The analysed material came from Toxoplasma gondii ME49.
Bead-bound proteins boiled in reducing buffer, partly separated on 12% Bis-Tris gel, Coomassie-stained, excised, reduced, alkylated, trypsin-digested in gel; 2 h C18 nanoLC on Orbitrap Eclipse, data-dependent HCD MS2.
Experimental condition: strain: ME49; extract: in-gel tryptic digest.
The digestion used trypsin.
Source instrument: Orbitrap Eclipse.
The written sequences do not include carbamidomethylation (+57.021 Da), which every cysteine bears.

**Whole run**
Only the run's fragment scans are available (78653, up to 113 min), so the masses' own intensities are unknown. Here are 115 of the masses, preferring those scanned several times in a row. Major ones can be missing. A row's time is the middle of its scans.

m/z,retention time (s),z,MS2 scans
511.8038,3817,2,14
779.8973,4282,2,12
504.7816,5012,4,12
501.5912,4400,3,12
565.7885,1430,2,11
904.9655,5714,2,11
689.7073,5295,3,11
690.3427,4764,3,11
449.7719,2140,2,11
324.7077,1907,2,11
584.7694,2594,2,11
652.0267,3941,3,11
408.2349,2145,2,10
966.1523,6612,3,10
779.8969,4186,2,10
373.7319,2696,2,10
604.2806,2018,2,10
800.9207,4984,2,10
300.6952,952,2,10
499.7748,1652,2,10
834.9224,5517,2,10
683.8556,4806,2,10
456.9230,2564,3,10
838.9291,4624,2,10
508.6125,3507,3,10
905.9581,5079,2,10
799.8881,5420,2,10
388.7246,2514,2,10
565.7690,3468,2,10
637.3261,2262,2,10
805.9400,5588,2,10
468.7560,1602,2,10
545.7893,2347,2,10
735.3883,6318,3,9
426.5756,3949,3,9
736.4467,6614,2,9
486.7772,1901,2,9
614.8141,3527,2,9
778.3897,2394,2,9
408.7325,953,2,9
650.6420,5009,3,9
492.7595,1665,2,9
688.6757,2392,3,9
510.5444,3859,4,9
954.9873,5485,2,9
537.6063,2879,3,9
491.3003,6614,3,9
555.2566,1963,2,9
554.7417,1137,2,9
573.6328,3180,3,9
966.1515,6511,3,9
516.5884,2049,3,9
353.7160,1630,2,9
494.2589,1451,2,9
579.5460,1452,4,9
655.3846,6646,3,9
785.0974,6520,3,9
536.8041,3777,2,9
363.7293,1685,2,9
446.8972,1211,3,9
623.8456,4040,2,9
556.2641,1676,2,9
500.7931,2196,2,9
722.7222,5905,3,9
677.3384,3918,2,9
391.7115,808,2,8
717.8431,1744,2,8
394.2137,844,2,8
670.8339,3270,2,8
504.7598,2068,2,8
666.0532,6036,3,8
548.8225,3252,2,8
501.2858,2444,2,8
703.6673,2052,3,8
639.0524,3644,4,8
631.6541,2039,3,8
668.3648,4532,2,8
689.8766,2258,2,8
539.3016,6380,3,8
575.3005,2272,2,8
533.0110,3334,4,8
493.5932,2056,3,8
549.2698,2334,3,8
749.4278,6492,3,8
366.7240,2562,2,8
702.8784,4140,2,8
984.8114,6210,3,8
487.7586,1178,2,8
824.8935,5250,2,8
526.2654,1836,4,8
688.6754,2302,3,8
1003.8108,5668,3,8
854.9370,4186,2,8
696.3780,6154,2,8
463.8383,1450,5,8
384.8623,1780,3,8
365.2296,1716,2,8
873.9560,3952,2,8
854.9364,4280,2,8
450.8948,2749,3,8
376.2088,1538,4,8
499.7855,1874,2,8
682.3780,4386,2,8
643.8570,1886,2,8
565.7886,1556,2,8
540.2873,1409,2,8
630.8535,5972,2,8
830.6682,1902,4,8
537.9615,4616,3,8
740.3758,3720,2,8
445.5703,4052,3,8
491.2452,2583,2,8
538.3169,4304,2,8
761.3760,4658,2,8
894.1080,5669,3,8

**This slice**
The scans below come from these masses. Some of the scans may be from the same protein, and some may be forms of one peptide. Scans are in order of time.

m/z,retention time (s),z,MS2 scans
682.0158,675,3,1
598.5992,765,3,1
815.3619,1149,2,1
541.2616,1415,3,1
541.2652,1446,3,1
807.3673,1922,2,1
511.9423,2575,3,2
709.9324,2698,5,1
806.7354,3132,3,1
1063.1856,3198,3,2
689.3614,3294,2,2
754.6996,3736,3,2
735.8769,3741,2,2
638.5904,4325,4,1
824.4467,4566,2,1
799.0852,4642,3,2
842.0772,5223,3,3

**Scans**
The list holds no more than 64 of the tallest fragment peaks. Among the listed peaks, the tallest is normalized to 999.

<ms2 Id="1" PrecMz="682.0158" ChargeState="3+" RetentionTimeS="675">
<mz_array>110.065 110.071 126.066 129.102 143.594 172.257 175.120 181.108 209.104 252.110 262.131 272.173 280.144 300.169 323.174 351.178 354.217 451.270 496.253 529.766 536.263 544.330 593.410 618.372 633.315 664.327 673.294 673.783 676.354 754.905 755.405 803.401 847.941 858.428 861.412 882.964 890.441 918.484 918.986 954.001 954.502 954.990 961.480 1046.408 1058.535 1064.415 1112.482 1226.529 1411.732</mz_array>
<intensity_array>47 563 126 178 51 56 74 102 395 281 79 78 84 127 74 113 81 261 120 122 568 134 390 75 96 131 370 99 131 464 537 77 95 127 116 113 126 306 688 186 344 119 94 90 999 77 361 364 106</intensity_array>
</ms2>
Labelled peaks: y1 +R (175.120), y2 +P (272.173), y5 +SGK (544.330), y8 +GSD (803.401), y9 +S (890.441), y10 +A (961.480), y11 +P (1058.535), y11 2+ (529.766), y14 +PQK (1411.732), y15 2+ +P (754.905), y18 2+ +AAN (882.964), y19 2+ +A (918.484), y20 2+ +A (954.001), b2 +HA (209.104), b3 +A (280.144), b4 +A (351.178), b6 +AN (536.263), b7 +P (633.315), b9 +PQ (858.428), b3-H2O (262.131), a2 (181.108), precursor-NH3 3+ (676.354), internal-PPQ (323.174), internal-PQK (354.217), internal-PPQK (451.270), imm H (110.071), y15 2+ isotope (755.405), y20 2+ isotope (954.502)
Best match: HAAAANPPQKPASGSDSGKPR
Reliability: near certain, 99%
Close rivals: none close
Protein: SANT domain-containing protein (TGME49_237520, S8GDT4)

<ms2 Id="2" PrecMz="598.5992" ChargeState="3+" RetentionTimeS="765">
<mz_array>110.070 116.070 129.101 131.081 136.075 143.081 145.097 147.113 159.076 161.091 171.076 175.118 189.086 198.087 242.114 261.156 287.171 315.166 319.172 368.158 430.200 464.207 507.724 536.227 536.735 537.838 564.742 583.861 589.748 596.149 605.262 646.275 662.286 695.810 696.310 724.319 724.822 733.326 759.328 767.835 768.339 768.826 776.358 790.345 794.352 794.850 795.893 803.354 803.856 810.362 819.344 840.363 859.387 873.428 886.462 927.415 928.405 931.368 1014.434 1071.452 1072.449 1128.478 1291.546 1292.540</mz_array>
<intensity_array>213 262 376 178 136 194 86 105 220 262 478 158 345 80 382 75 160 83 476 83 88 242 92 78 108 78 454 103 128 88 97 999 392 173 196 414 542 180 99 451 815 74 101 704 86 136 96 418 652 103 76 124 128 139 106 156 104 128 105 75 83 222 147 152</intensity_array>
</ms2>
Labelled peaks: y1 +R (175.118), y3 +SG (319.172), y7 (605.262), y8 +G (662.286), y9 +A (733.326), y10 +G (790.345), y11 2+ +H (464.207), y12 +S (1014.434), y12 2+ (507.724), y13 +G (1071.452), y13 2+ (536.227), y14 +G (1128.478), y14 2+ (564.742), y15 +Y (1291.546), y15 2+ (646.275), y16 2+ +V (695.810), y17 2+ +G (724.319), y18 2+ +S (767.835), y19 2+ +A (803.354), b2 +ST (189.086), y18-NH3 2+ (759.328), y19-H2O 2+ (794.352), y19-NH3 2+ (794.850), b2-H2O (171.076), b3-H2O (242.114), a2 (161.091), internal-AS-CO (131.081), internal-AS (159.076), internal-ASGV (315.166), imm H (110.070), imm Y (136.075), y16 2+ isotope (696.310), y17 2+ isotope (724.822), y18 2+ isotope (768.339), y19 2+ isotope (803.856), y13 isotope (1072.449), y15 isotope (1292.540)
Best match: STASGVYGGSHGAGGGGDSGR
Reliability: near certain, 99%
Close rivals: none close
Protein: SANT domain-containing protein (TGME49_237520, S8GDT4)

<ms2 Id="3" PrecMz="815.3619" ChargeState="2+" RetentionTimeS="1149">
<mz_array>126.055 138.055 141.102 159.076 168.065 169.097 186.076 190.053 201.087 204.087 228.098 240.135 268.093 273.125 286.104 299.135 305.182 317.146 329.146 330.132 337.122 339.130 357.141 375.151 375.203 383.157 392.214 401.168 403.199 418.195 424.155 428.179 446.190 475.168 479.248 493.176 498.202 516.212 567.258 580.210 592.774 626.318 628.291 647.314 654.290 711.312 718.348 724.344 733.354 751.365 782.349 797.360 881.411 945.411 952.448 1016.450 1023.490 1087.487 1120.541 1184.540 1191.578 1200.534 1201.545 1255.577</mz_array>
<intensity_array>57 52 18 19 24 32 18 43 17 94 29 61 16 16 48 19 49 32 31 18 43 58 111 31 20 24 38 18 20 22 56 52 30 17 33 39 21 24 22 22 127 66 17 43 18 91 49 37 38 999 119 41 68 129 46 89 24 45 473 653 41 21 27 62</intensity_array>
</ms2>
Labelled peaks: y5 (567.258), y6 +S (654.290), y7 +G (711.312), y8 +A (782.349), y9 +Y (945.411), y10 +A (1016.450), y11 +A (1087.487), y12 +P (1184.540), y12 2+ (592.774), y13 +A (1255.577), y13 2+ (628.291), b4 (375.151), b5 +A (446.190), y7-CH4SO (647.314), y8-CH4SO (718.348), y9-CH4SO (881.411), y10-CH4SO (952.448), y11-CH4SO (1023.490), y12-CH4SO (1120.541), y13-CH4SO (1191.578), b3-H2O (286.104), b4-H2O (357.141), b5-H2O (428.179), a5 (418.195), internal-AAP (240.135), internal-SSAA (317.146), internal-PAAY (403.199)
Best match: ESSAAPAAYAGSGM(ox)STR
Reliability: near certain, 99%
Close rivals: none close
Protein: SANT domain-containing protein (TGME49_237520, S8GDT4)

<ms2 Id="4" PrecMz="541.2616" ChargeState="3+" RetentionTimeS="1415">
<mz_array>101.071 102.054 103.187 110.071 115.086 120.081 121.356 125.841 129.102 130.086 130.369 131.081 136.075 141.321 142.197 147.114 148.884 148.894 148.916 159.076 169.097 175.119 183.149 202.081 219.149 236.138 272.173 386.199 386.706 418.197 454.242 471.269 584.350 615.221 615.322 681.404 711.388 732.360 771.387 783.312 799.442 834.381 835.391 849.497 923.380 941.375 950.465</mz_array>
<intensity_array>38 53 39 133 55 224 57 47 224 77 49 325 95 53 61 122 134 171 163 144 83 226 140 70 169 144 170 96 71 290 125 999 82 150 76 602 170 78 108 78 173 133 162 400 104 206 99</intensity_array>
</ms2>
Labelled peaks: y1 +R (175.119), y4 +PAQ (471.269), y4 2+ (236.138), y5 +L (584.350), y6 +P (681.404), y8 +PA (849.497), y13 2+ (732.360), b2 +SA (159.076), b9 (941.375), y4-NH3 (454.242), y11-H2O 2+ (615.322), b9-H2O (923.380), a2 (131.081), internal-PA (169.097), imm Q (101.071), imm H (110.071)
Best match: SATDCHTPAPLPAQR
Reliability: very likely, 90%
Close rivals: none close
Protein: SANT domain-containing protein (TGME49_237520, S8GDT4)

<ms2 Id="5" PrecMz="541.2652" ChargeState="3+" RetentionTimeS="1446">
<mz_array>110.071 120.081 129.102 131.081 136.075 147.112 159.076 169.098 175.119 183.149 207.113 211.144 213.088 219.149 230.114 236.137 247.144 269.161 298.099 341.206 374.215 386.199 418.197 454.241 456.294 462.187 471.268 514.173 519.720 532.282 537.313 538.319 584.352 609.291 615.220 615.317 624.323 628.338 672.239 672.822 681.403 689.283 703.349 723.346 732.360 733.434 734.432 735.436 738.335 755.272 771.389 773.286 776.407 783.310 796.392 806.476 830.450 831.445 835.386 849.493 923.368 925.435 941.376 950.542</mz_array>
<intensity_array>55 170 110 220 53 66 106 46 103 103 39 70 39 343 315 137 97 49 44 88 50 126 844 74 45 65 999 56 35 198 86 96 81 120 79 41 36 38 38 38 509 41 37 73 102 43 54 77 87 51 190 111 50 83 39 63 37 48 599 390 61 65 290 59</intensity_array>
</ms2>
Same precursor as scan 4. The peaks in common include that scan's b9, y1, y4, y4 2+, y5, y6, y8 and y13 2+.
Labelled peaks: y1 +R (175.119), y3 +AQ (374.215), y4 +P (471.268), y4 2+ (236.137), y5 +L (584.352), y6 +P (681.403), y6 2+ (341.206), y8 +PA (849.493), y9 +T (950.542), y11 2+ +CH (624.323), y13 2+ +TD (732.360), b2 +SA (159.076), b6 (672.239), b7 +T (773.286), b9 +PA (941.376), b10 2+ +P (519.720), y4-NH3 (454.241), y11-H2O 2+ (615.317), y12-H2O 2+ (672.822), y13-H2O 2+ (723.346), b7-H2O (755.272), b9-H2O (923.368), b9-H2O 2+ (462.187), a2 (131.081), internal-PA (169.098), internal-PL-CO (183.149), internal-PL (211.144), internal-CH (298.099), internal-TDCH (514.173), imm H (110.071)
Best match: SATDCHTPAPLPAQR
Reliability: near certain, 99%
Close rivals: none close
Protein: SANT domain-containing protein (TGME49_237520, S8GDT4)

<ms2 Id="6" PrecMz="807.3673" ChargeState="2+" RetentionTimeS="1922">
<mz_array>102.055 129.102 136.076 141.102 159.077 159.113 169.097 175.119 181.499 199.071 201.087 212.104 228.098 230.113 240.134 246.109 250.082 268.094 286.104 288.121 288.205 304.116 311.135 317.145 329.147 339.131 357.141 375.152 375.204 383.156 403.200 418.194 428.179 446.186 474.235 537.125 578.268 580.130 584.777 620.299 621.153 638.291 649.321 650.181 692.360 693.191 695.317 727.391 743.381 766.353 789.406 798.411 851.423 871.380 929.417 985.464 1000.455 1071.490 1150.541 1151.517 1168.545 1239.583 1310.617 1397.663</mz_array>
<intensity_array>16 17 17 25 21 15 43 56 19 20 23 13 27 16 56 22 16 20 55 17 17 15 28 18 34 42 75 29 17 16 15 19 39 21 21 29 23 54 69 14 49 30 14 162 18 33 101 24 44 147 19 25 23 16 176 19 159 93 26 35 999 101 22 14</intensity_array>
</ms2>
Compared with scan 3, this peptide measures about 15.99 Da lighter. Shared peaks include that scan's b4 and b5. Moved by the same mass: that scan's y6 to 638.291, y7 to 695.317, y8 to 766.353, y9 to 929.417, y10 to 1000.455.
Labelled peaks: y1 +R (175.119), y6 (638.291), y7 +G (695.317), y8 +A (766.353), y9 +Y (929.417), y10 +A (1000.455), y11 +A (1071.490), y12 +P (1168.545), y12 2+ (584.777), y13 +A (1239.583), y13 2+ (620.299), y14 +A (1310.617), y15 +S (1397.663), b3 +ESS (304.116), b4 +A (375.152), b5 +A (446.186), y12-H2O (1150.541), y12-NH3 (1151.517), b2-H2O (199.071), b3-H2O (286.104), b4-H2O (357.141), b5-H2O (428.179), a1 (102.055), a5 (418.194), internal-AP-CO (141.102), internal-SA (159.077), internal-AP (169.097), internal-SAA-H2O (212.104), internal-SSA-H2O (228.098), internal-SAA (230.113), internal-AAP (240.134), internal-SSA (246.109), internal-SSAA (317.145), internal-PAAY (403.200), internal-PAAYA (474.235), imm Y (136.076)
Best match: ESSAAPAAYAGSGMSTR
Reliability: near certain, 99%
Close rivals: none close
Protein: SANT domain-containing protein (TGME49_237520, S8GDT4)

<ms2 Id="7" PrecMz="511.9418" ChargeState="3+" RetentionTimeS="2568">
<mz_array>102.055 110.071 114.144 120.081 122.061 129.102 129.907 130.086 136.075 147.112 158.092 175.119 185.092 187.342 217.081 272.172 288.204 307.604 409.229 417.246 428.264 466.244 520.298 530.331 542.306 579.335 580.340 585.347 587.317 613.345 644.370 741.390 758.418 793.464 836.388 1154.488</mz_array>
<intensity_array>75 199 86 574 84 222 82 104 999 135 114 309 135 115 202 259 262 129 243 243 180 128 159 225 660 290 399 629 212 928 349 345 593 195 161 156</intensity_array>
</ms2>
Labelled peaks: y1 +R (175.119), y2 +I (288.204), y3 +E (417.246), y4 +L (530.331), y5 +N (644.370), y6 +N (758.418), b4 (428.264), b5 +N (542.306), b6 +A (613.345), y1-NH3 (158.092), y6-NH3 (741.390), a6 (585.347), imm E (102.055), imm Y (136.075)
Best match: RISANAYNNLEIR
Reliability: near certain, 99%
Close rivals: none close
Protein: SANT domain-containing protein (TGME49_237520, S8GDT4)

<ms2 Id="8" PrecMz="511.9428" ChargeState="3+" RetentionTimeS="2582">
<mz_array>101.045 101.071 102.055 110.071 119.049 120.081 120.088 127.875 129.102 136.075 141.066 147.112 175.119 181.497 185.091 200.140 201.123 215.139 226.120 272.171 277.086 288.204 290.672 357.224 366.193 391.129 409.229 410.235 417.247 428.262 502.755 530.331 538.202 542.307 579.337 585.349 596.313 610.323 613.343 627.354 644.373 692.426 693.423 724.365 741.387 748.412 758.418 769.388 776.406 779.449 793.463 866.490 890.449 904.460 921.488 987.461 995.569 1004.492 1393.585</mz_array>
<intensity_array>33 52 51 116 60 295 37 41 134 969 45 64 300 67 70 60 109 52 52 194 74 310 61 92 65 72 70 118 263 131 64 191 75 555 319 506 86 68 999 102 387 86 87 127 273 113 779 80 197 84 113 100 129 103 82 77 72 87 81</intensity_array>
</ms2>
The same precursor as scan 7 and at about the same time. The peaks in common include that scan's b5, b6, y1, y2, y3, y4, y5 and y6.
Labelled peaks: y1 +R (175.119), y2 +I (288.204), y3 +E (417.247), y4 +L (530.331), y5 +N (644.373), y6 +N (758.418), y7 +Y (921.488), b3 +RIS (357.224), b4 +A (428.262), b5 +N (542.307), b6 +A (613.343), b7 +Y (776.406), b8 +N (890.449), b9 +N (1004.492), b9 2+ (502.755), y5-NH3 (627.354), y6-NH3 (741.387), y7-NH3 (904.460), b6-NH3 (596.313), b9-NH3 (987.461), a6 (585.349), a7 (748.412), internal-IS (201.123), imm E (102.055), imm Y (136.075)
Best match: RISANAYNNLEIR
Reliability: near certain, 99%
Close rivals: none close
Protein: SANT domain-containing protein (TGME49_237520, S8GDT4)
Another precursor seems to contribute: M(ox)ENFQSSLGIHPR (3+), giving y2 (272.171), b2 (277.086), b3 (391.129), y3 (409.229), y5 (579.337), y6 (692.426), y7 (779.449), y8 (866.490)

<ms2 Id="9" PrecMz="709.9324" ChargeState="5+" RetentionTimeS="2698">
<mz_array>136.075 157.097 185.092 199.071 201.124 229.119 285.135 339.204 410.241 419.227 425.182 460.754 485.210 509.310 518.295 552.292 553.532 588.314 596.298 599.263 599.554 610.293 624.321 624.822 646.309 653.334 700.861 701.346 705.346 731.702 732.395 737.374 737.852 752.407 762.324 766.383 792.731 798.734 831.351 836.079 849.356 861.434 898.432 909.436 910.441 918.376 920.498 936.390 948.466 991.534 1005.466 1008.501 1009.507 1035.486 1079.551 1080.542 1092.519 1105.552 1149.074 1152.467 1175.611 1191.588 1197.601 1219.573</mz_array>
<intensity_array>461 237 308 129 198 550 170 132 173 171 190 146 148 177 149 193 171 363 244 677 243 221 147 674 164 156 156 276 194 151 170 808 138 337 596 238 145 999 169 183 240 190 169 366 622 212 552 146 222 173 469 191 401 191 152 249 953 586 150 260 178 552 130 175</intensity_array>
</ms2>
Labelled peaks: y5 (419.227), y6 +V (518.295), y8 +PH (752.407), y10 +PA (920.498), y10 2+ (460.754), y11 +A (991.534), y13 +PS (1175.611), y13 2+ (588.314), y22 2+ (1105.552), y22 3+ (737.374), y23 2+ +S (1149.074), y23 3+ (766.383), y24 2+ +P (1197.601), y24 3+ (798.734), b2 +HF (285.135), b4 +AE (485.210), b5 +N (599.263), b6 +Y (762.324), b7 +S (849.356), b7 2+ (425.182), b8 +S (936.390), b10 +SE (1152.467), y2-NH3 (201.124), y15-H2O 2+ (705.346), b7-H2O (831.351), b8-H2O (918.376), internal-VG (157.097), internal-PS (185.092), imm Y (136.075)
Best match: HFAENYSSSEPSPDTDVRVDHPSAPAPHVGGSAK
Reliability: very likely, 90%
Close rivals: none close
Protein: SANT domain-containing protein (TGME49_237520, S8GDT4)
Another precursor seems to contribute: VEVSGSEVDETIR (2+), giving b2 (229.119), y6 (732.395), y7 (861.434), y8 (948.466), y10 (1092.519), y11 (1191.588)

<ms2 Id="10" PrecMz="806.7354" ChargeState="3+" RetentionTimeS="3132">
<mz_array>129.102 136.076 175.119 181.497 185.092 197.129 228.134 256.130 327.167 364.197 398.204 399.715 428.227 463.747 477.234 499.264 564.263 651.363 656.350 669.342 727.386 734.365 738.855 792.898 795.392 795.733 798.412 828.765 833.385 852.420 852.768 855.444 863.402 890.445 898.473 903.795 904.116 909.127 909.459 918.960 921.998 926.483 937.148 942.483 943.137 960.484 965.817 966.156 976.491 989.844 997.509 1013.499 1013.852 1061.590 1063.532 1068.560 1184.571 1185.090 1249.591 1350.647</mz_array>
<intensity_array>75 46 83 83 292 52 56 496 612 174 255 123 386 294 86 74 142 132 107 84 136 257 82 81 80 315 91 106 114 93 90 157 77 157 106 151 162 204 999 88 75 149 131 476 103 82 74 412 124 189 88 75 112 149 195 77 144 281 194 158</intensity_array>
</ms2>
Labelled peaks: y5 (477.234), y6 +S (564.263), y8 +GL (734.365), y9 +E (863.402), y10 +L (976.491), y11 +S (1063.532), y13 +GE (1249.591), y14 +T (1350.647), b7 (656.350), b8 +A (727.386), b8 2+ (364.197), b9 +A (798.412), b9 2+ (399.715), b10 +G (855.444), b10 2+ (428.227), b11 +A (926.483), b11 2+ (463.747), b12 +A (997.509), b12 2+ (499.264), b13 +A (1068.560), y1-H2O (129.102), b11-NH3 (909.459), b16-H2O 2+ (669.342), b21-H2O 2+ (918.960)
Best match: RAQSAAAAAGAAATGESLEGLSSGGEK
Reliability: near certain, 99%
Close rivals: none close
Protein: SANT domain-containing protein (TGME49_237520, S8GDT4)

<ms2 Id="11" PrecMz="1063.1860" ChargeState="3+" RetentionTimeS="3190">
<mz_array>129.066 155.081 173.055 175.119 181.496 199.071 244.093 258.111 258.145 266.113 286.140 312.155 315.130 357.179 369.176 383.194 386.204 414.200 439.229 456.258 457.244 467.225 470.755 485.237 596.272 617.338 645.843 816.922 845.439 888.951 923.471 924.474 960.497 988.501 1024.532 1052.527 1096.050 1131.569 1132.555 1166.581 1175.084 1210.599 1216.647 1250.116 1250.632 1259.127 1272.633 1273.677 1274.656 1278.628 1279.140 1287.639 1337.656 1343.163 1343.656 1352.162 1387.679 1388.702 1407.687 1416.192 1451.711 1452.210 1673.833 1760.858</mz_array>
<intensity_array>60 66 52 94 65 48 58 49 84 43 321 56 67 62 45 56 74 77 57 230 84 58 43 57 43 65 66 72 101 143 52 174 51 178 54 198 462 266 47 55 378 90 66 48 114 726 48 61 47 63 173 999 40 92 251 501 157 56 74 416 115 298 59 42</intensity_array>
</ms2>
Labelled peaks: y1 +R (175.119), y4 +PPS (456.258), y9 2+ (470.755), y12 2+ +PPV (617.338), y17 2+ (816.922), y18 2+ +G (845.439), y19 2+ +S (888.951), y20 2+ +A (924.474), y22 2+ +GA (988.501), y24 2+ +GA (1052.527), y25 2+ +S (1096.050), y26 2+ +A (1131.569), y27 2+ +S (1175.084), y28 2+ +A (1210.599), y29 2+ +P (1259.127), y30 2+ +G (1287.639), y31 2+ +E (1352.162), y32 2+ +A (1387.679), y33 2+ +G (1416.192), y34 2+ +A (1451.711), b2 +DG (173.055), b3 +L (286.140), b4 +A (357.179), b5 +G (414.200), b6 +A (485.237), y4-NH3 (439.229), y9-NH3 (923.471), y12-NH3 (1216.647), y13-NH3 (1273.677), y27-NH3 2+ (1166.581), y29-H2O 2+ (1250.116), y30-H2O 2+ (1278.628), y31-H2O 2+ (1343.163), y31-NH3 2+ (1343.656), y33-NH3 2+ (1407.687), b6-H2O (467.225), b7-H2O (596.272), a3 (258.145), a5 (386.204), a6 (457.244), internal-AG (129.066), internal-GP (155.081), internal-GAE (258.111), internal-GAEG (315.130), y30-H2O 2+ isotope (1279.140), y34 2+ isotope (1452.210)
Best match: DGLAGAEGPASASGAGAASGPSSAGPPVSSGPRPPSR
Reliability: near certain, 99%
Close rivals: none close
Protein: SANT domain-containing protein (TGME49_237520, S8GDT4)

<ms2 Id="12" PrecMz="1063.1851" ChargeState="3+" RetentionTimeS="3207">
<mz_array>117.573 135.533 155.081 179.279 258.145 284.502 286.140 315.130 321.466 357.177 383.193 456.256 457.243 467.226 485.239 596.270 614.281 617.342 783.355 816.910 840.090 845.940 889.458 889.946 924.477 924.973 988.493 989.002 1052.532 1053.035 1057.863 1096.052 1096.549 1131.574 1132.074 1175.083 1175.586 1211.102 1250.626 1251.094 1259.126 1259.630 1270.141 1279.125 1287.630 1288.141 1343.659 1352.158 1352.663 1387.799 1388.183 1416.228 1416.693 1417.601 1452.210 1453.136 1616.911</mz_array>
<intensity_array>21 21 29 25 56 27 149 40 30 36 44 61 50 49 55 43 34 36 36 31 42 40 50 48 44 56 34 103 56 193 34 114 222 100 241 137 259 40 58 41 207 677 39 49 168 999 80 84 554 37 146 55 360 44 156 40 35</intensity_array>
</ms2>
Same precursor as scan 11 and at about the same time. Shared peaks include scan 11's y22 2+, y24 2+, y25 2+, y26 2+, y27 2+, y29 2+, y30 2+ and y31 2+.
Labelled peaks: y4 (456.256), y12 2+ (617.342), y17 2+ (816.910), y20 2+ +ASG (924.477), y22 2+ +GA (988.493), y24 2+ +GA (1052.532), y25 2+ +S (1096.052), y26 2+ +A (1131.574), y27 2+ +S (1175.083), y29 2+ +PA (1259.126), y30 2+ +G (1287.630), y31 2+ +E (1352.158), b3 +DGL (286.140), b4 +A (357.177), b6 +GA (485.239), b7 +E (614.281), y29-NH3 2+ (1250.626), y30-NH3 2+ (1279.125), y31-NH3 2+ (1343.659), b6-H2O (467.226), b7-H2O (596.270), a3 (258.145), a6 (457.243), internal-GAEG (315.130), y20 2+ isotope (924.973), y25 2+ isotope (1096.549), y26 2+ isotope (1132.074), y27 2+ isotope (1175.586)
Best match: DGLAGAEGPASASGAGAASGPSSAGPPVSSGPRPPSR
Reliability: very likely, 90%
Close rivals: none close
Protein: SANT domain-containing protein (TGME49_237520, S8GDT4)

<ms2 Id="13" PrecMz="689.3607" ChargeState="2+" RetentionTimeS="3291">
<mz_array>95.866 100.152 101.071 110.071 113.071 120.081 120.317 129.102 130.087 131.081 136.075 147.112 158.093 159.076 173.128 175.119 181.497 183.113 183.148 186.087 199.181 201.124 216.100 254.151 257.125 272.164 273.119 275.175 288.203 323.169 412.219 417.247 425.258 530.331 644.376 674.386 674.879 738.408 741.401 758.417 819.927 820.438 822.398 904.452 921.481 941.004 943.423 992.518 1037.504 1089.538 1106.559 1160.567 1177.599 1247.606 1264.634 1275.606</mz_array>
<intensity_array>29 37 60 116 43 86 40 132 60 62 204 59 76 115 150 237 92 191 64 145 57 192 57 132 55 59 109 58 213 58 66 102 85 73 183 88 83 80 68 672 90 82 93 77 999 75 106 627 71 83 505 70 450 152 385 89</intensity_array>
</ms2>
Compared with scan 7, this peptide measures about 156.10 Da lighter. Shared peaks include that scan's y1, y2, y3, y4, y5 and y6. Moved by the same mass: scan 7's b4 to 272.164 (b3 here).
Labelled peaks: y1 +R (175.119), y2 +I (288.203), y3 +E (417.247), y4 +L (530.331), y5 +N (644.376), y6 +N (758.417), y7 +Y (921.481), y8 +A (992.518), y9 +N (1106.559), y10 +A (1177.599), y11 +S (1264.634), b2 +IS (201.124), b3 +A (272.164), y1-NH3 (158.093), y7-NH3 (904.452), y9-NH3 (1089.538), y10-NH3 (1160.567), y11-NH3 (1247.606), b2-H2O (183.113), b3-H2O (254.151), a2 (173.128), internal-SA-CO (131.081), internal-SA (159.076), internal-AN (186.087), internal-ANA (257.125), internal-SAN (273.119), imm Y (136.075)
Best match: ISANAYNNLEIR
Reliability: near certain, 99%
Close rivals: none close
Protein: SANT domain-containing protein (TGME49_237520, S8GDT4)

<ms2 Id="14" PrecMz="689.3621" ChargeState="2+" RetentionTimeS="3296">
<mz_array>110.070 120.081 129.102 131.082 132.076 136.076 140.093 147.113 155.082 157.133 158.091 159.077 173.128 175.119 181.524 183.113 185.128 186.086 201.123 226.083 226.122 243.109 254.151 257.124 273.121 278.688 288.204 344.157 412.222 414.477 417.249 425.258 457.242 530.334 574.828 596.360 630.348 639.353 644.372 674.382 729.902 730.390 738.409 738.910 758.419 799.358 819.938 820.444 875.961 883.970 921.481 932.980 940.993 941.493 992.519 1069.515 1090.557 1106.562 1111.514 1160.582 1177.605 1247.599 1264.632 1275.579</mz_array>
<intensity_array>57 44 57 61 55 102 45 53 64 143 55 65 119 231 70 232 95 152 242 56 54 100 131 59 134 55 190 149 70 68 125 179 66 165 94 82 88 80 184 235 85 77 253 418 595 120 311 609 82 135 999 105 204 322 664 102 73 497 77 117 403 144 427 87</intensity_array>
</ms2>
Same precursor as scan 13 and at about the same time. Shared peaks include scan 13's y4, y5, y6, y7, y8, y9, y10 and y11.
Labelled peaks: y1 +R (175.119), y2 +I (288.204), y3 +E (417.249), y4 +L (530.334), y5 +N (644.372), y6 +N (758.419), y7 +Y (921.481), y8 +A (992.519), y9 +N (1106.562), y10 +A (1177.605), y11 +S (1264.632), b2 +IS (201.123), b5 +ANA (457.242), y1-NH3 (158.091), y10-NH3 (1160.582), y11-NH3 (1247.599), b2-H2O (183.113), b3-H2O (254.151), a2 (173.128), internal-SA-CO (131.082), internal-SA (159.077), internal-AN (186.086), internal-ANA (257.124), internal-SAN (273.121), internal-SANA (344.157), imm Y (136.076)
Best match: ISANAYNNLEIR
Reliability: near certain, 99%
Close rivals: none close
Protein: SANT domain-containing protein (TGME49_237520, S8GDT4)

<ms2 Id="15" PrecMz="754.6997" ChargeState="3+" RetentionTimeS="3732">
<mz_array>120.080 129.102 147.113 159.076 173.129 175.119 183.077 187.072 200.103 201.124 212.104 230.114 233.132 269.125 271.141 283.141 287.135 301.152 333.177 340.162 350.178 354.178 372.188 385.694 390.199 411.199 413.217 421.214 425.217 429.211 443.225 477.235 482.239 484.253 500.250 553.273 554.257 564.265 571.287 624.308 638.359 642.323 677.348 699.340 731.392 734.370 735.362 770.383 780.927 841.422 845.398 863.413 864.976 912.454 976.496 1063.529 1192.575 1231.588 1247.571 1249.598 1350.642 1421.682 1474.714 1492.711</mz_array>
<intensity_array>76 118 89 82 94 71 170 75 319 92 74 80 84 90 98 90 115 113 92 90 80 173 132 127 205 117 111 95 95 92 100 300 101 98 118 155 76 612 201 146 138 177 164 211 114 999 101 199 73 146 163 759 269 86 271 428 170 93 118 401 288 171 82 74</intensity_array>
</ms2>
Against scan 10, the neutral mass is about 156.11 Da lighter. The peaks in common include scan 10's y5, y6, y8, y9, y10, y11, y13 and y14. Moved by the same mass: that scan's b7 to 500.250 (b6 here), b8 to 571.287 (b7 here), b10 to 699.340 (b9 here), b11 to 770.383 (b10 here), b12 to 841.422 (b11 here).
Labelled peaks: y1 +K (147.113), y3 +GE (333.177), y4 +G (390.199), y5 +S (477.235), y6 +S (564.265), y7 +L (677.348), y8 +G (734.370), y9 +E (863.413), y10 +L (976.496), y11 +S (1063.529), y12 +E (1192.575), y13 +G (1249.598), y14 +T (1350.642), y15 +A (1421.682), y16 +A (1492.711), b2 +AQ (200.103), b3 +S (287.135), b5 +AA (429.211), b6 +A (500.250), b7 +A (571.287), b8 +A (642.323), b9 +G (699.340), b10 +A (770.383), b11 +A (841.422), b12 +A (912.454), y1-H2O (129.102), y4-H2O (372.188), y5-H2O 2+ (230.114), y9-H2O (845.398), y13-H2O (1231.588), y16-H2O (1474.714), b2-NH3 (183.077), b3-H2O (269.125), b4-H2O (340.162), b5-H2O (411.199), b6-H2O (482.239), b7-H2O (553.273), b7-NH3 (554.257), b8-H2O (624.308), internal-SA (159.076), internal-SL-CO (173.129), internal-GE (187.072), internal-SL (201.124), internal-AAAG (271.141), internal-SAAA (301.152)
Best match: AQSAAAAAGAAATGESLEGLSSGGEK
Reliability: near certain, 99%
Close rivals: none close
Protein: SANT domain-containing protein (TGME49_237520, S8GDT4)

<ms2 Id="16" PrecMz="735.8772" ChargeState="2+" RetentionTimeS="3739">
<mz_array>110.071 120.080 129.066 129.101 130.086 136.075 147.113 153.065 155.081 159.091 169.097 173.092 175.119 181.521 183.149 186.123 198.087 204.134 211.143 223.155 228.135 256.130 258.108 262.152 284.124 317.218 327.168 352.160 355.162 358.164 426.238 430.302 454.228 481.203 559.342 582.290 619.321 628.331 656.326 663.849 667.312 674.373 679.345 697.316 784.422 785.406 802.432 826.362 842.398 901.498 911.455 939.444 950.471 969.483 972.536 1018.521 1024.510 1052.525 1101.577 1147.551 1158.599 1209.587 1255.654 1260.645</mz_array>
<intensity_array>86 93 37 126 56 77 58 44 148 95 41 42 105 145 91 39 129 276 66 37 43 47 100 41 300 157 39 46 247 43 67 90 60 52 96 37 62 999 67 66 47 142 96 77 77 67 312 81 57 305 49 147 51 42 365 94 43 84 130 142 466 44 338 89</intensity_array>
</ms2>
Labelled peaks: y1 +K (147.113), y2 +G (204.134), y3 +L (317.218), y4 +L (430.302), y5 +E (559.342), y6 +D (674.373), y7 +Q (802.432), y8 +V (901.498), y9 +A (972.536), y10 +E (1101.577), y11 +G (1158.599), y12 +P (1255.654), y12 2+ (628.331), y13 2+ +A (663.849), y1-H2O (129.101), y1-NH3 (130.086), y2-H2O (186.123), y7-H2O (784.422), y7-NH3 (785.406), y12-H2O 2+ (619.321), b3-H2O (198.087), b5-H2O (352.160), b6-H2O (481.203), internal-PG (155.081), internal-AP (169.097), internal-VQ (228.135), internal-SAP (256.130), internal-GEA (258.108), internal-PGE (284.124), internal-APGE (355.162), internal-DEL (358.164), internal-PGEAV (454.228), internal-PGEAVQ (582.290)
Best match: GSAPGEAVQDELLGK
Reliability: near certain, 99%
Close rivals: none close
Protein: SANT domain-containing protein (TGME49_237520, S8GDT4)

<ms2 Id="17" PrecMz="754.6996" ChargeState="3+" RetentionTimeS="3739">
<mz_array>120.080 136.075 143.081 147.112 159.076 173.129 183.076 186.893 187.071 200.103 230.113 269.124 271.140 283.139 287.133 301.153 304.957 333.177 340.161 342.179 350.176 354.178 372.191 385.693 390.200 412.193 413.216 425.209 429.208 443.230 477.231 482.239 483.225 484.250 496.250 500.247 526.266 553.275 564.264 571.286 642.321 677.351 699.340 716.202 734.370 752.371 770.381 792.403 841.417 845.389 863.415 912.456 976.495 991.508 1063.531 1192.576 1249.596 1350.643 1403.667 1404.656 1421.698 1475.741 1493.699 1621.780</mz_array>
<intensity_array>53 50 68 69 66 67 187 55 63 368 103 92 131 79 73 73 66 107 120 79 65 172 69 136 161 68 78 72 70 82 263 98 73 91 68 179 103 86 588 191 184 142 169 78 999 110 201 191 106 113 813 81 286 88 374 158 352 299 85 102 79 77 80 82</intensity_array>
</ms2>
The same precursor as scan 15 and at about the same time. Shared peaks include scan 15's y7, y8, y9, y10, y11, y12, y13 and y14.
Labelled peaks: y1 +K (147.112), y3 +GE (333.177), y4 +G (390.200), y5 +S (477.231), y6 +S (564.264), y7 +L (677.351), y8 +G (734.370), y9 +E (863.415), y10 +L (976.495), y11 +S (1063.531), y12 +E (1192.576), y13 +G (1249.596), y14 +T (1350.643), b2 +AQ (200.103), b3 +S (287.133), b5 +AA (429.208), b6 +A (500.247), b7 +A (571.286), b8 +A (642.321), b9 +G (699.340), b10 +A (770.381), b11 +A (841.417), b12 +A (912.456), y4-H2O (372.191), y5-H2O 2+ (230.113), y15-H2O (1403.667), y15-NH3 (1404.656), b2-NH3 (183.076), b3-H2O (269.124), b4-H2O (340.161), b6-H2O (482.239), b6-NH3 (483.225), b7-H2O (553.275), b10-H2O (752.371), internal-AA (143.081), internal-SA (159.076), internal-GE (187.071), internal-AAAG (271.140), internal-SAAA (301.153)
Best match: AQSAAAAAGAAATGESLEGLSSGGEK
Reliability: near certain, 99%
Close rivals: none close
Protein: SANT domain-containing protein (TGME49_237520, S8GDT4)

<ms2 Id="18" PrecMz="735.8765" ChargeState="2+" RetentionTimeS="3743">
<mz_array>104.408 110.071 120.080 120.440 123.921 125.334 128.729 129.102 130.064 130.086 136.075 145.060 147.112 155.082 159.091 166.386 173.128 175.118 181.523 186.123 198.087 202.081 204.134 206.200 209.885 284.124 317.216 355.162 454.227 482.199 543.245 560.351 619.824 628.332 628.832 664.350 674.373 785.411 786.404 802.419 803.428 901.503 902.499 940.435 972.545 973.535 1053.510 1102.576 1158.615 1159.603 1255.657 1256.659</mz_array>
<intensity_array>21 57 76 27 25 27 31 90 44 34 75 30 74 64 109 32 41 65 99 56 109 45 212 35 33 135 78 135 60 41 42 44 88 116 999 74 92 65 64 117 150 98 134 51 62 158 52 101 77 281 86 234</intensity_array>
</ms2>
Same precursor as scan 16 and at about the same time. Shared peaks include scan 16's y3, y6, y7, y8, y9, y11, y12 and y12 2+.
Labelled peaks: y1 +K (147.112), y2 +G (204.134), y3 +L (317.216), y6 +DEL (674.373), y7 +Q (802.419), y8 +V (901.503), y9 +A (972.545), y11 +GE (1158.615), y12 +P (1255.657), y12 2+ (628.332), b2 +GS (145.060), y1-H2O (129.102), y1-NH3 (130.086), y2-H2O (186.123), y7-NH3 (785.411), y12-NH3 2+ (619.824), b3-H2O (198.087), internal-PGE (284.124), internal-APGE (355.162), internal-PGEAV (454.227)
Best match: GSAPGEAVQDELLGK
Reliability: near certain, 99%
Close rivals: none close
Protein: SANT domain-containing protein (TGME49_237520, S8GDT4)

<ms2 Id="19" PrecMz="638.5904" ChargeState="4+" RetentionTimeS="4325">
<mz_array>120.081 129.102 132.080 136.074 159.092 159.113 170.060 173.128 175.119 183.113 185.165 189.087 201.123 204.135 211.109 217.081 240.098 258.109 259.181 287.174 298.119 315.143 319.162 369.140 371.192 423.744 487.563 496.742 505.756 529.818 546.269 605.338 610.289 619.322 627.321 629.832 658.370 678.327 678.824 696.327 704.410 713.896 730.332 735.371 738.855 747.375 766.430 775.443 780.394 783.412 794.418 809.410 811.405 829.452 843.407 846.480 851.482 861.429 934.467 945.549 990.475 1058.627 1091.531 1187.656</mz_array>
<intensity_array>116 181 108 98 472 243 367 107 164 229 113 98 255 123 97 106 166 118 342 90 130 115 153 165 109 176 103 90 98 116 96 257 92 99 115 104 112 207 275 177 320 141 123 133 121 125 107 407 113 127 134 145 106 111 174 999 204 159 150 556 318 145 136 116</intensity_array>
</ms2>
Labelled peaks: y1 +R (175.119), y5 (605.338), y6 +V (704.410), y7 +A (775.443), y8 +A (846.480), y8 2+ (423.744), y9 +V (945.549), y10 +L (1058.627), y10 2+ (529.818), y12 2+ +QE (658.370), b2 +WQ (315.143), y8-NH3 (829.452), b2-NH3 (298.119), b9-NH3 (1091.531), b9-NH3 2+ (546.269), b12-NH3 2+ (738.855), internal-SL-CO (173.128), internal-SL-H2O (183.113), internal-ST (189.087), internal-SL (201.123), internal-QE-H2O (240.098), internal-QE (258.109), internal-QEL (371.192), imm W (159.092)
Best match: WQSLHQQTVQQELVAAVNSTKR
Reliability: near certain, 99%
Close rivals: none close
Protein: SANT domain-containing protein (TGME49_237520, S8GDT4)

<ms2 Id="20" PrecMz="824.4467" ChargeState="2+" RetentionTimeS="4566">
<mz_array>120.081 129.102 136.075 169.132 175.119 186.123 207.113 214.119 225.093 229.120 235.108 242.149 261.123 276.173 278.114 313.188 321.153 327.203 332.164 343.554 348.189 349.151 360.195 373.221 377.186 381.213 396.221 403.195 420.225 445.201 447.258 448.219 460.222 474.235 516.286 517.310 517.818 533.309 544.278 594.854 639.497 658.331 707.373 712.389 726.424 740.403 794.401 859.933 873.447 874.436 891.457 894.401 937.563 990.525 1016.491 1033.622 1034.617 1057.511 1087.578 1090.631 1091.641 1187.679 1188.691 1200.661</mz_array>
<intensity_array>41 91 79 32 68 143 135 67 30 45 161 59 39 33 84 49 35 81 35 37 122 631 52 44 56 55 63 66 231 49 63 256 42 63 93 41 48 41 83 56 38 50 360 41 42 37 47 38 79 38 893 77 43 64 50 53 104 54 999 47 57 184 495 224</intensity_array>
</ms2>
Labelled peaks: y3 +NSK (348.189), y4 +V (447.258), y6 +PY (707.373), y7 +S (794.401), y8 +P (891.457), y9 +V (990.525), y10 +P (1087.578), y11 +L (1200.661), b2 +AY (235.108), b3 +N (349.151), b4 +V (448.219), y1-H2O (129.102), y8-H2O (873.447), y8-NH3 (874.436), b5-NH3 (544.278), b7-NH3 (740.403), a2 (207.113), a3 (321.153), a4 (420.225), internal-NV-CO (186.123), internal-NV (214.119), internal-PY (261.123), internal-YN (278.114), internal-NVL (327.203), internal-PVPS (381.213), internal-PYVN (474.235), imm Y (136.075)
Best match: AYNVLPVPSPYVNSK
Reliability: very likely, 90%
Close rivals: none close
Protein: SANT domain-containing protein (TGME49_237520, S8GDT4)

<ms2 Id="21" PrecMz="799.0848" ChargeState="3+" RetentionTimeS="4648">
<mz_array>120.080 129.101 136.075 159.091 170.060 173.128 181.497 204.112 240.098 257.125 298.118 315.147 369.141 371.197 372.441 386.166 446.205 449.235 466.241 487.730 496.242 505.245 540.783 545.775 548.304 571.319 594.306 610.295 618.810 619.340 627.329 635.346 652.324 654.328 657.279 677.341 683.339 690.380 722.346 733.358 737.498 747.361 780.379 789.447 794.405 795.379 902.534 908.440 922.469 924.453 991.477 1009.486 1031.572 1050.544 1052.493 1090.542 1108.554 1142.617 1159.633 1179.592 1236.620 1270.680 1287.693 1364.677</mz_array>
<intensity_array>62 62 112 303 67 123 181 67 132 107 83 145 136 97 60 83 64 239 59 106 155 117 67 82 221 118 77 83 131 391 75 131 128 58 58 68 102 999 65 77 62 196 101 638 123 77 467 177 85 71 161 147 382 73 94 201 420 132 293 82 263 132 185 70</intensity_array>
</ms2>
Compared with scan 19, the neutral mass is about 156.10 Da lighter. The peaks in common include that scan's b2. Moved by the same mass: that scan's y5 to 449.235 (y4 here), y6 to 548.304 (y5 here), y7 to 619.340 (y6 here), y8 to 690.380 (y7 here), y9 to 789.447 (y8 here).
Labelled peaks: y4 (449.235), y5 +V (548.304), y6 +A (619.340), y7 +A (690.380), y8 +V (789.447), y9 +L (902.534), y10 +E (1031.572), y11 +Q (1159.633), y12 +Q (1287.693), b2 +WQ (315.147), b5 +SLH (652.324), b6 +Q (780.379), b7 +Q (908.440), b8 +T (1009.486), b8 2+ (505.245), b9 +V (1108.554), b10 +Q (1236.620), b10 2+ (618.810), b11 +Q (1364.677), b12 2+ +E (747.361), y1-H2O (129.101), y11-NH3 (1142.617), y11-H2O 2+ (571.319), y12-H2O 2+ (635.346), b2-NH3 (298.118), b7-NH3 2+ (446.205), b8-H2O (991.477), b8-H2O 2+ (496.242), b9-H2O (1090.542), b9-H2O 2+ (545.775), b10-NH3 2+ (610.295), internal-QQ (257.125), internal-QQE (386.166), internal-QSLH (466.241), imm W (159.091)
Best match: WQSLHQQTVQQELVAAVNSTK
Reliability: near certain, 99%
Close rivals: none close
Protein: SANT domain-containing protein (TGME49_237520, S8GDT4)

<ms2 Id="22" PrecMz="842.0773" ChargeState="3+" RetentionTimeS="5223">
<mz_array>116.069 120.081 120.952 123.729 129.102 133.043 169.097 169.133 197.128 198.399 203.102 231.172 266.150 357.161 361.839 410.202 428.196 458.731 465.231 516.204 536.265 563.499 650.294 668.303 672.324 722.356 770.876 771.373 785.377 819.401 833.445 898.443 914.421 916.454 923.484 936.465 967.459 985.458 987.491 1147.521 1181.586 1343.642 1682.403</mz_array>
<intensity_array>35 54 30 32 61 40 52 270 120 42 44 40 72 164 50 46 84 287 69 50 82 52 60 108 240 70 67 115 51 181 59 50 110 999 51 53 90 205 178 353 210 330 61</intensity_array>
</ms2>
Labelled peaks: y5 (465.231), y6 +A (536.265), y8 +PW (819.401), y8 2+ (410.202), y9 +P (916.454), y9 2+ (458.731), y10 +A (987.491), y11 +C (1147.521), y13 +PV (1343.642), y13 2+ (672.324), b7 (516.204), b10 +GLV (785.377), b11 +E (914.421), b12 +A (985.458), b14 +PV (1181.586), y1-H2O (129.102), y9-H2O (898.443), b9-H2O (668.303), internal-AP (169.097), internal-PV-CO (169.133), internal-PV (197.128), internal-APP (266.150), internal-PVC (357.161), internal-PVCA (428.196), imm C(cam) (133.043)
Best match: GGGDASAGLVEAPVPVCAPPWAGSSSK
Reliability: very likely, 90%
Close rivals: none close
Protein: SANT domain-containing protein (TGME49_237520, S8GDT4)

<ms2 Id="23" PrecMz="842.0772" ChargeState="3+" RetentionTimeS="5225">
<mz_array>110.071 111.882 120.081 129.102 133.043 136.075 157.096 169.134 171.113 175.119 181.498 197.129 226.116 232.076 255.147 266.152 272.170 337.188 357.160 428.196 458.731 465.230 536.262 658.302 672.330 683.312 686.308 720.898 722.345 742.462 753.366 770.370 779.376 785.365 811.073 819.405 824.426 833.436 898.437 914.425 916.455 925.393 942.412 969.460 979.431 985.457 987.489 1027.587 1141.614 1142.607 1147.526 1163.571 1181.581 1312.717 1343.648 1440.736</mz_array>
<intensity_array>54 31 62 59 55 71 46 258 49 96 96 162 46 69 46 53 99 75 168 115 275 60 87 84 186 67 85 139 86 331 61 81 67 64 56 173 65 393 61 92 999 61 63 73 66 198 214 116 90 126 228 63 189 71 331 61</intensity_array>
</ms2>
The same precursor as scan 22 and at about the same time. The peaks in common include that scan's y6, y8, y9, y9 2+, y10, y11, y13 and y13 2+.
Labelled peaks: y5 (465.230), y6 +A (536.262), y7 +W (722.345), y8 +P (819.405), y9 +P (916.455), y9 2+ (458.731), y10 +A (987.489), y11 +C (1147.526), y13 +PV (1343.648), y13 2+ (672.330), y15 2+ +PV (770.370), b9 (686.308), b10 +V (785.365), b11 +E (914.425), b12 +A (985.457), b14 +PV (1181.581), y1-H2O (129.102), y9-H2O (898.437), y10-H2O (969.460), b14-H2O (1163.571), internal-PV-CO (169.134), internal-GL (171.113), internal-PV (197.129), internal-CA (232.076), internal-APP (266.152), internal-PVC (357.160), internal-PVCA (428.196), imm C(cam) (133.043)
Best match: GGGDASAGLVEAPVPVCAPPWAGSSSK
Reliability: very likely, 90%
Close rivals: none close
Protein: SANT domain-containing protein (TGME49_237520, S8GDT4)

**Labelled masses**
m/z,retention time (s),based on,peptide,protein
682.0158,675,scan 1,HAAAANPPQKPASGSDSGKPR,SANT domain-containing protein (S8GDT4)
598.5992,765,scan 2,STASGVYGGSHGAGGGGDSGR,SANT domain-containing protein (S8GDT4)
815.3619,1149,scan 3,ESSAAPAAYAGSGM(ox)STR,SANT domain-containing protein (S8GDT4)
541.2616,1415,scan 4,SATDCHTPAPLPAQR,SANT domain-containing protein (S8GDT4)
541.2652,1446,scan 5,SATDCHTPAPLPAQR,SANT domain-containing protein (S8GDT4)
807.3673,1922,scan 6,ESSAAPAAYAGSGMSTR,SANT domain-containing protein (S8GDT4)
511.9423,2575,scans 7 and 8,RISANAYNNLEIR,SANT domain-containing protein (S8GDT4)
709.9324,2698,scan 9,HFAENYSSSEPSPDTDVRVDHPSAPAPHVGGSAK,SANT domain-containing protein (S8GDT4)
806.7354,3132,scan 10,RAQSAAAAAGAAATGESLEGLSSGGEK,SANT domain-containing protein (S8GDT4)
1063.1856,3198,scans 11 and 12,DGLAGAEGPASASGAGAASGPSSAGPPVSSGPRPPSR,SANT domain-containing protein (S8GDT4)
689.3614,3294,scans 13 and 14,ISANAYNNLEIR,SANT domain-containing protein (S8GDT4)
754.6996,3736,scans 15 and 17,AQSAAAAAGAAATGESLEGLSSGGEK,SANT domain-containing protein (S8GDT4)
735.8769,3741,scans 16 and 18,GSAPGEAVQDELLGK,SANT domain-containing protein (S8GDT4)
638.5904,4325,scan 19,WQSLHQQTVQQELVAAVNSTKR,SANT domain-containing protein (S8GDT4)
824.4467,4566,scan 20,AYNVLPVPSPYVNSK,SANT domain-containing protein (S8GDT4)
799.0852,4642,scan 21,WQSLHQQTVQQELVAAVNSTK,SANT domain-containing protein (S8GDT4)
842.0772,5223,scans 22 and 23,GGGDASAGLVEAPVPVCAPPWAGSSSK,SANT domain-containing protein (S8GDT4)

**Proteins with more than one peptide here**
- Scans 1, 2, 3, 4, 5, 6, 7, 8, 9, 10, 11, 12, 13, 14, 15, 16, 17, 18, 19, 20, 21, 22 and 23: 15 peptides of SANT domain-containing protein (TGME49_237520, S8GDT4). These scans cover residues 41-74, 99-113, 195-215, 236-250, 561-614, 617-643, 735-749, 817-829, 861-882, 891-917 and 990-1010 of its 1147 residues.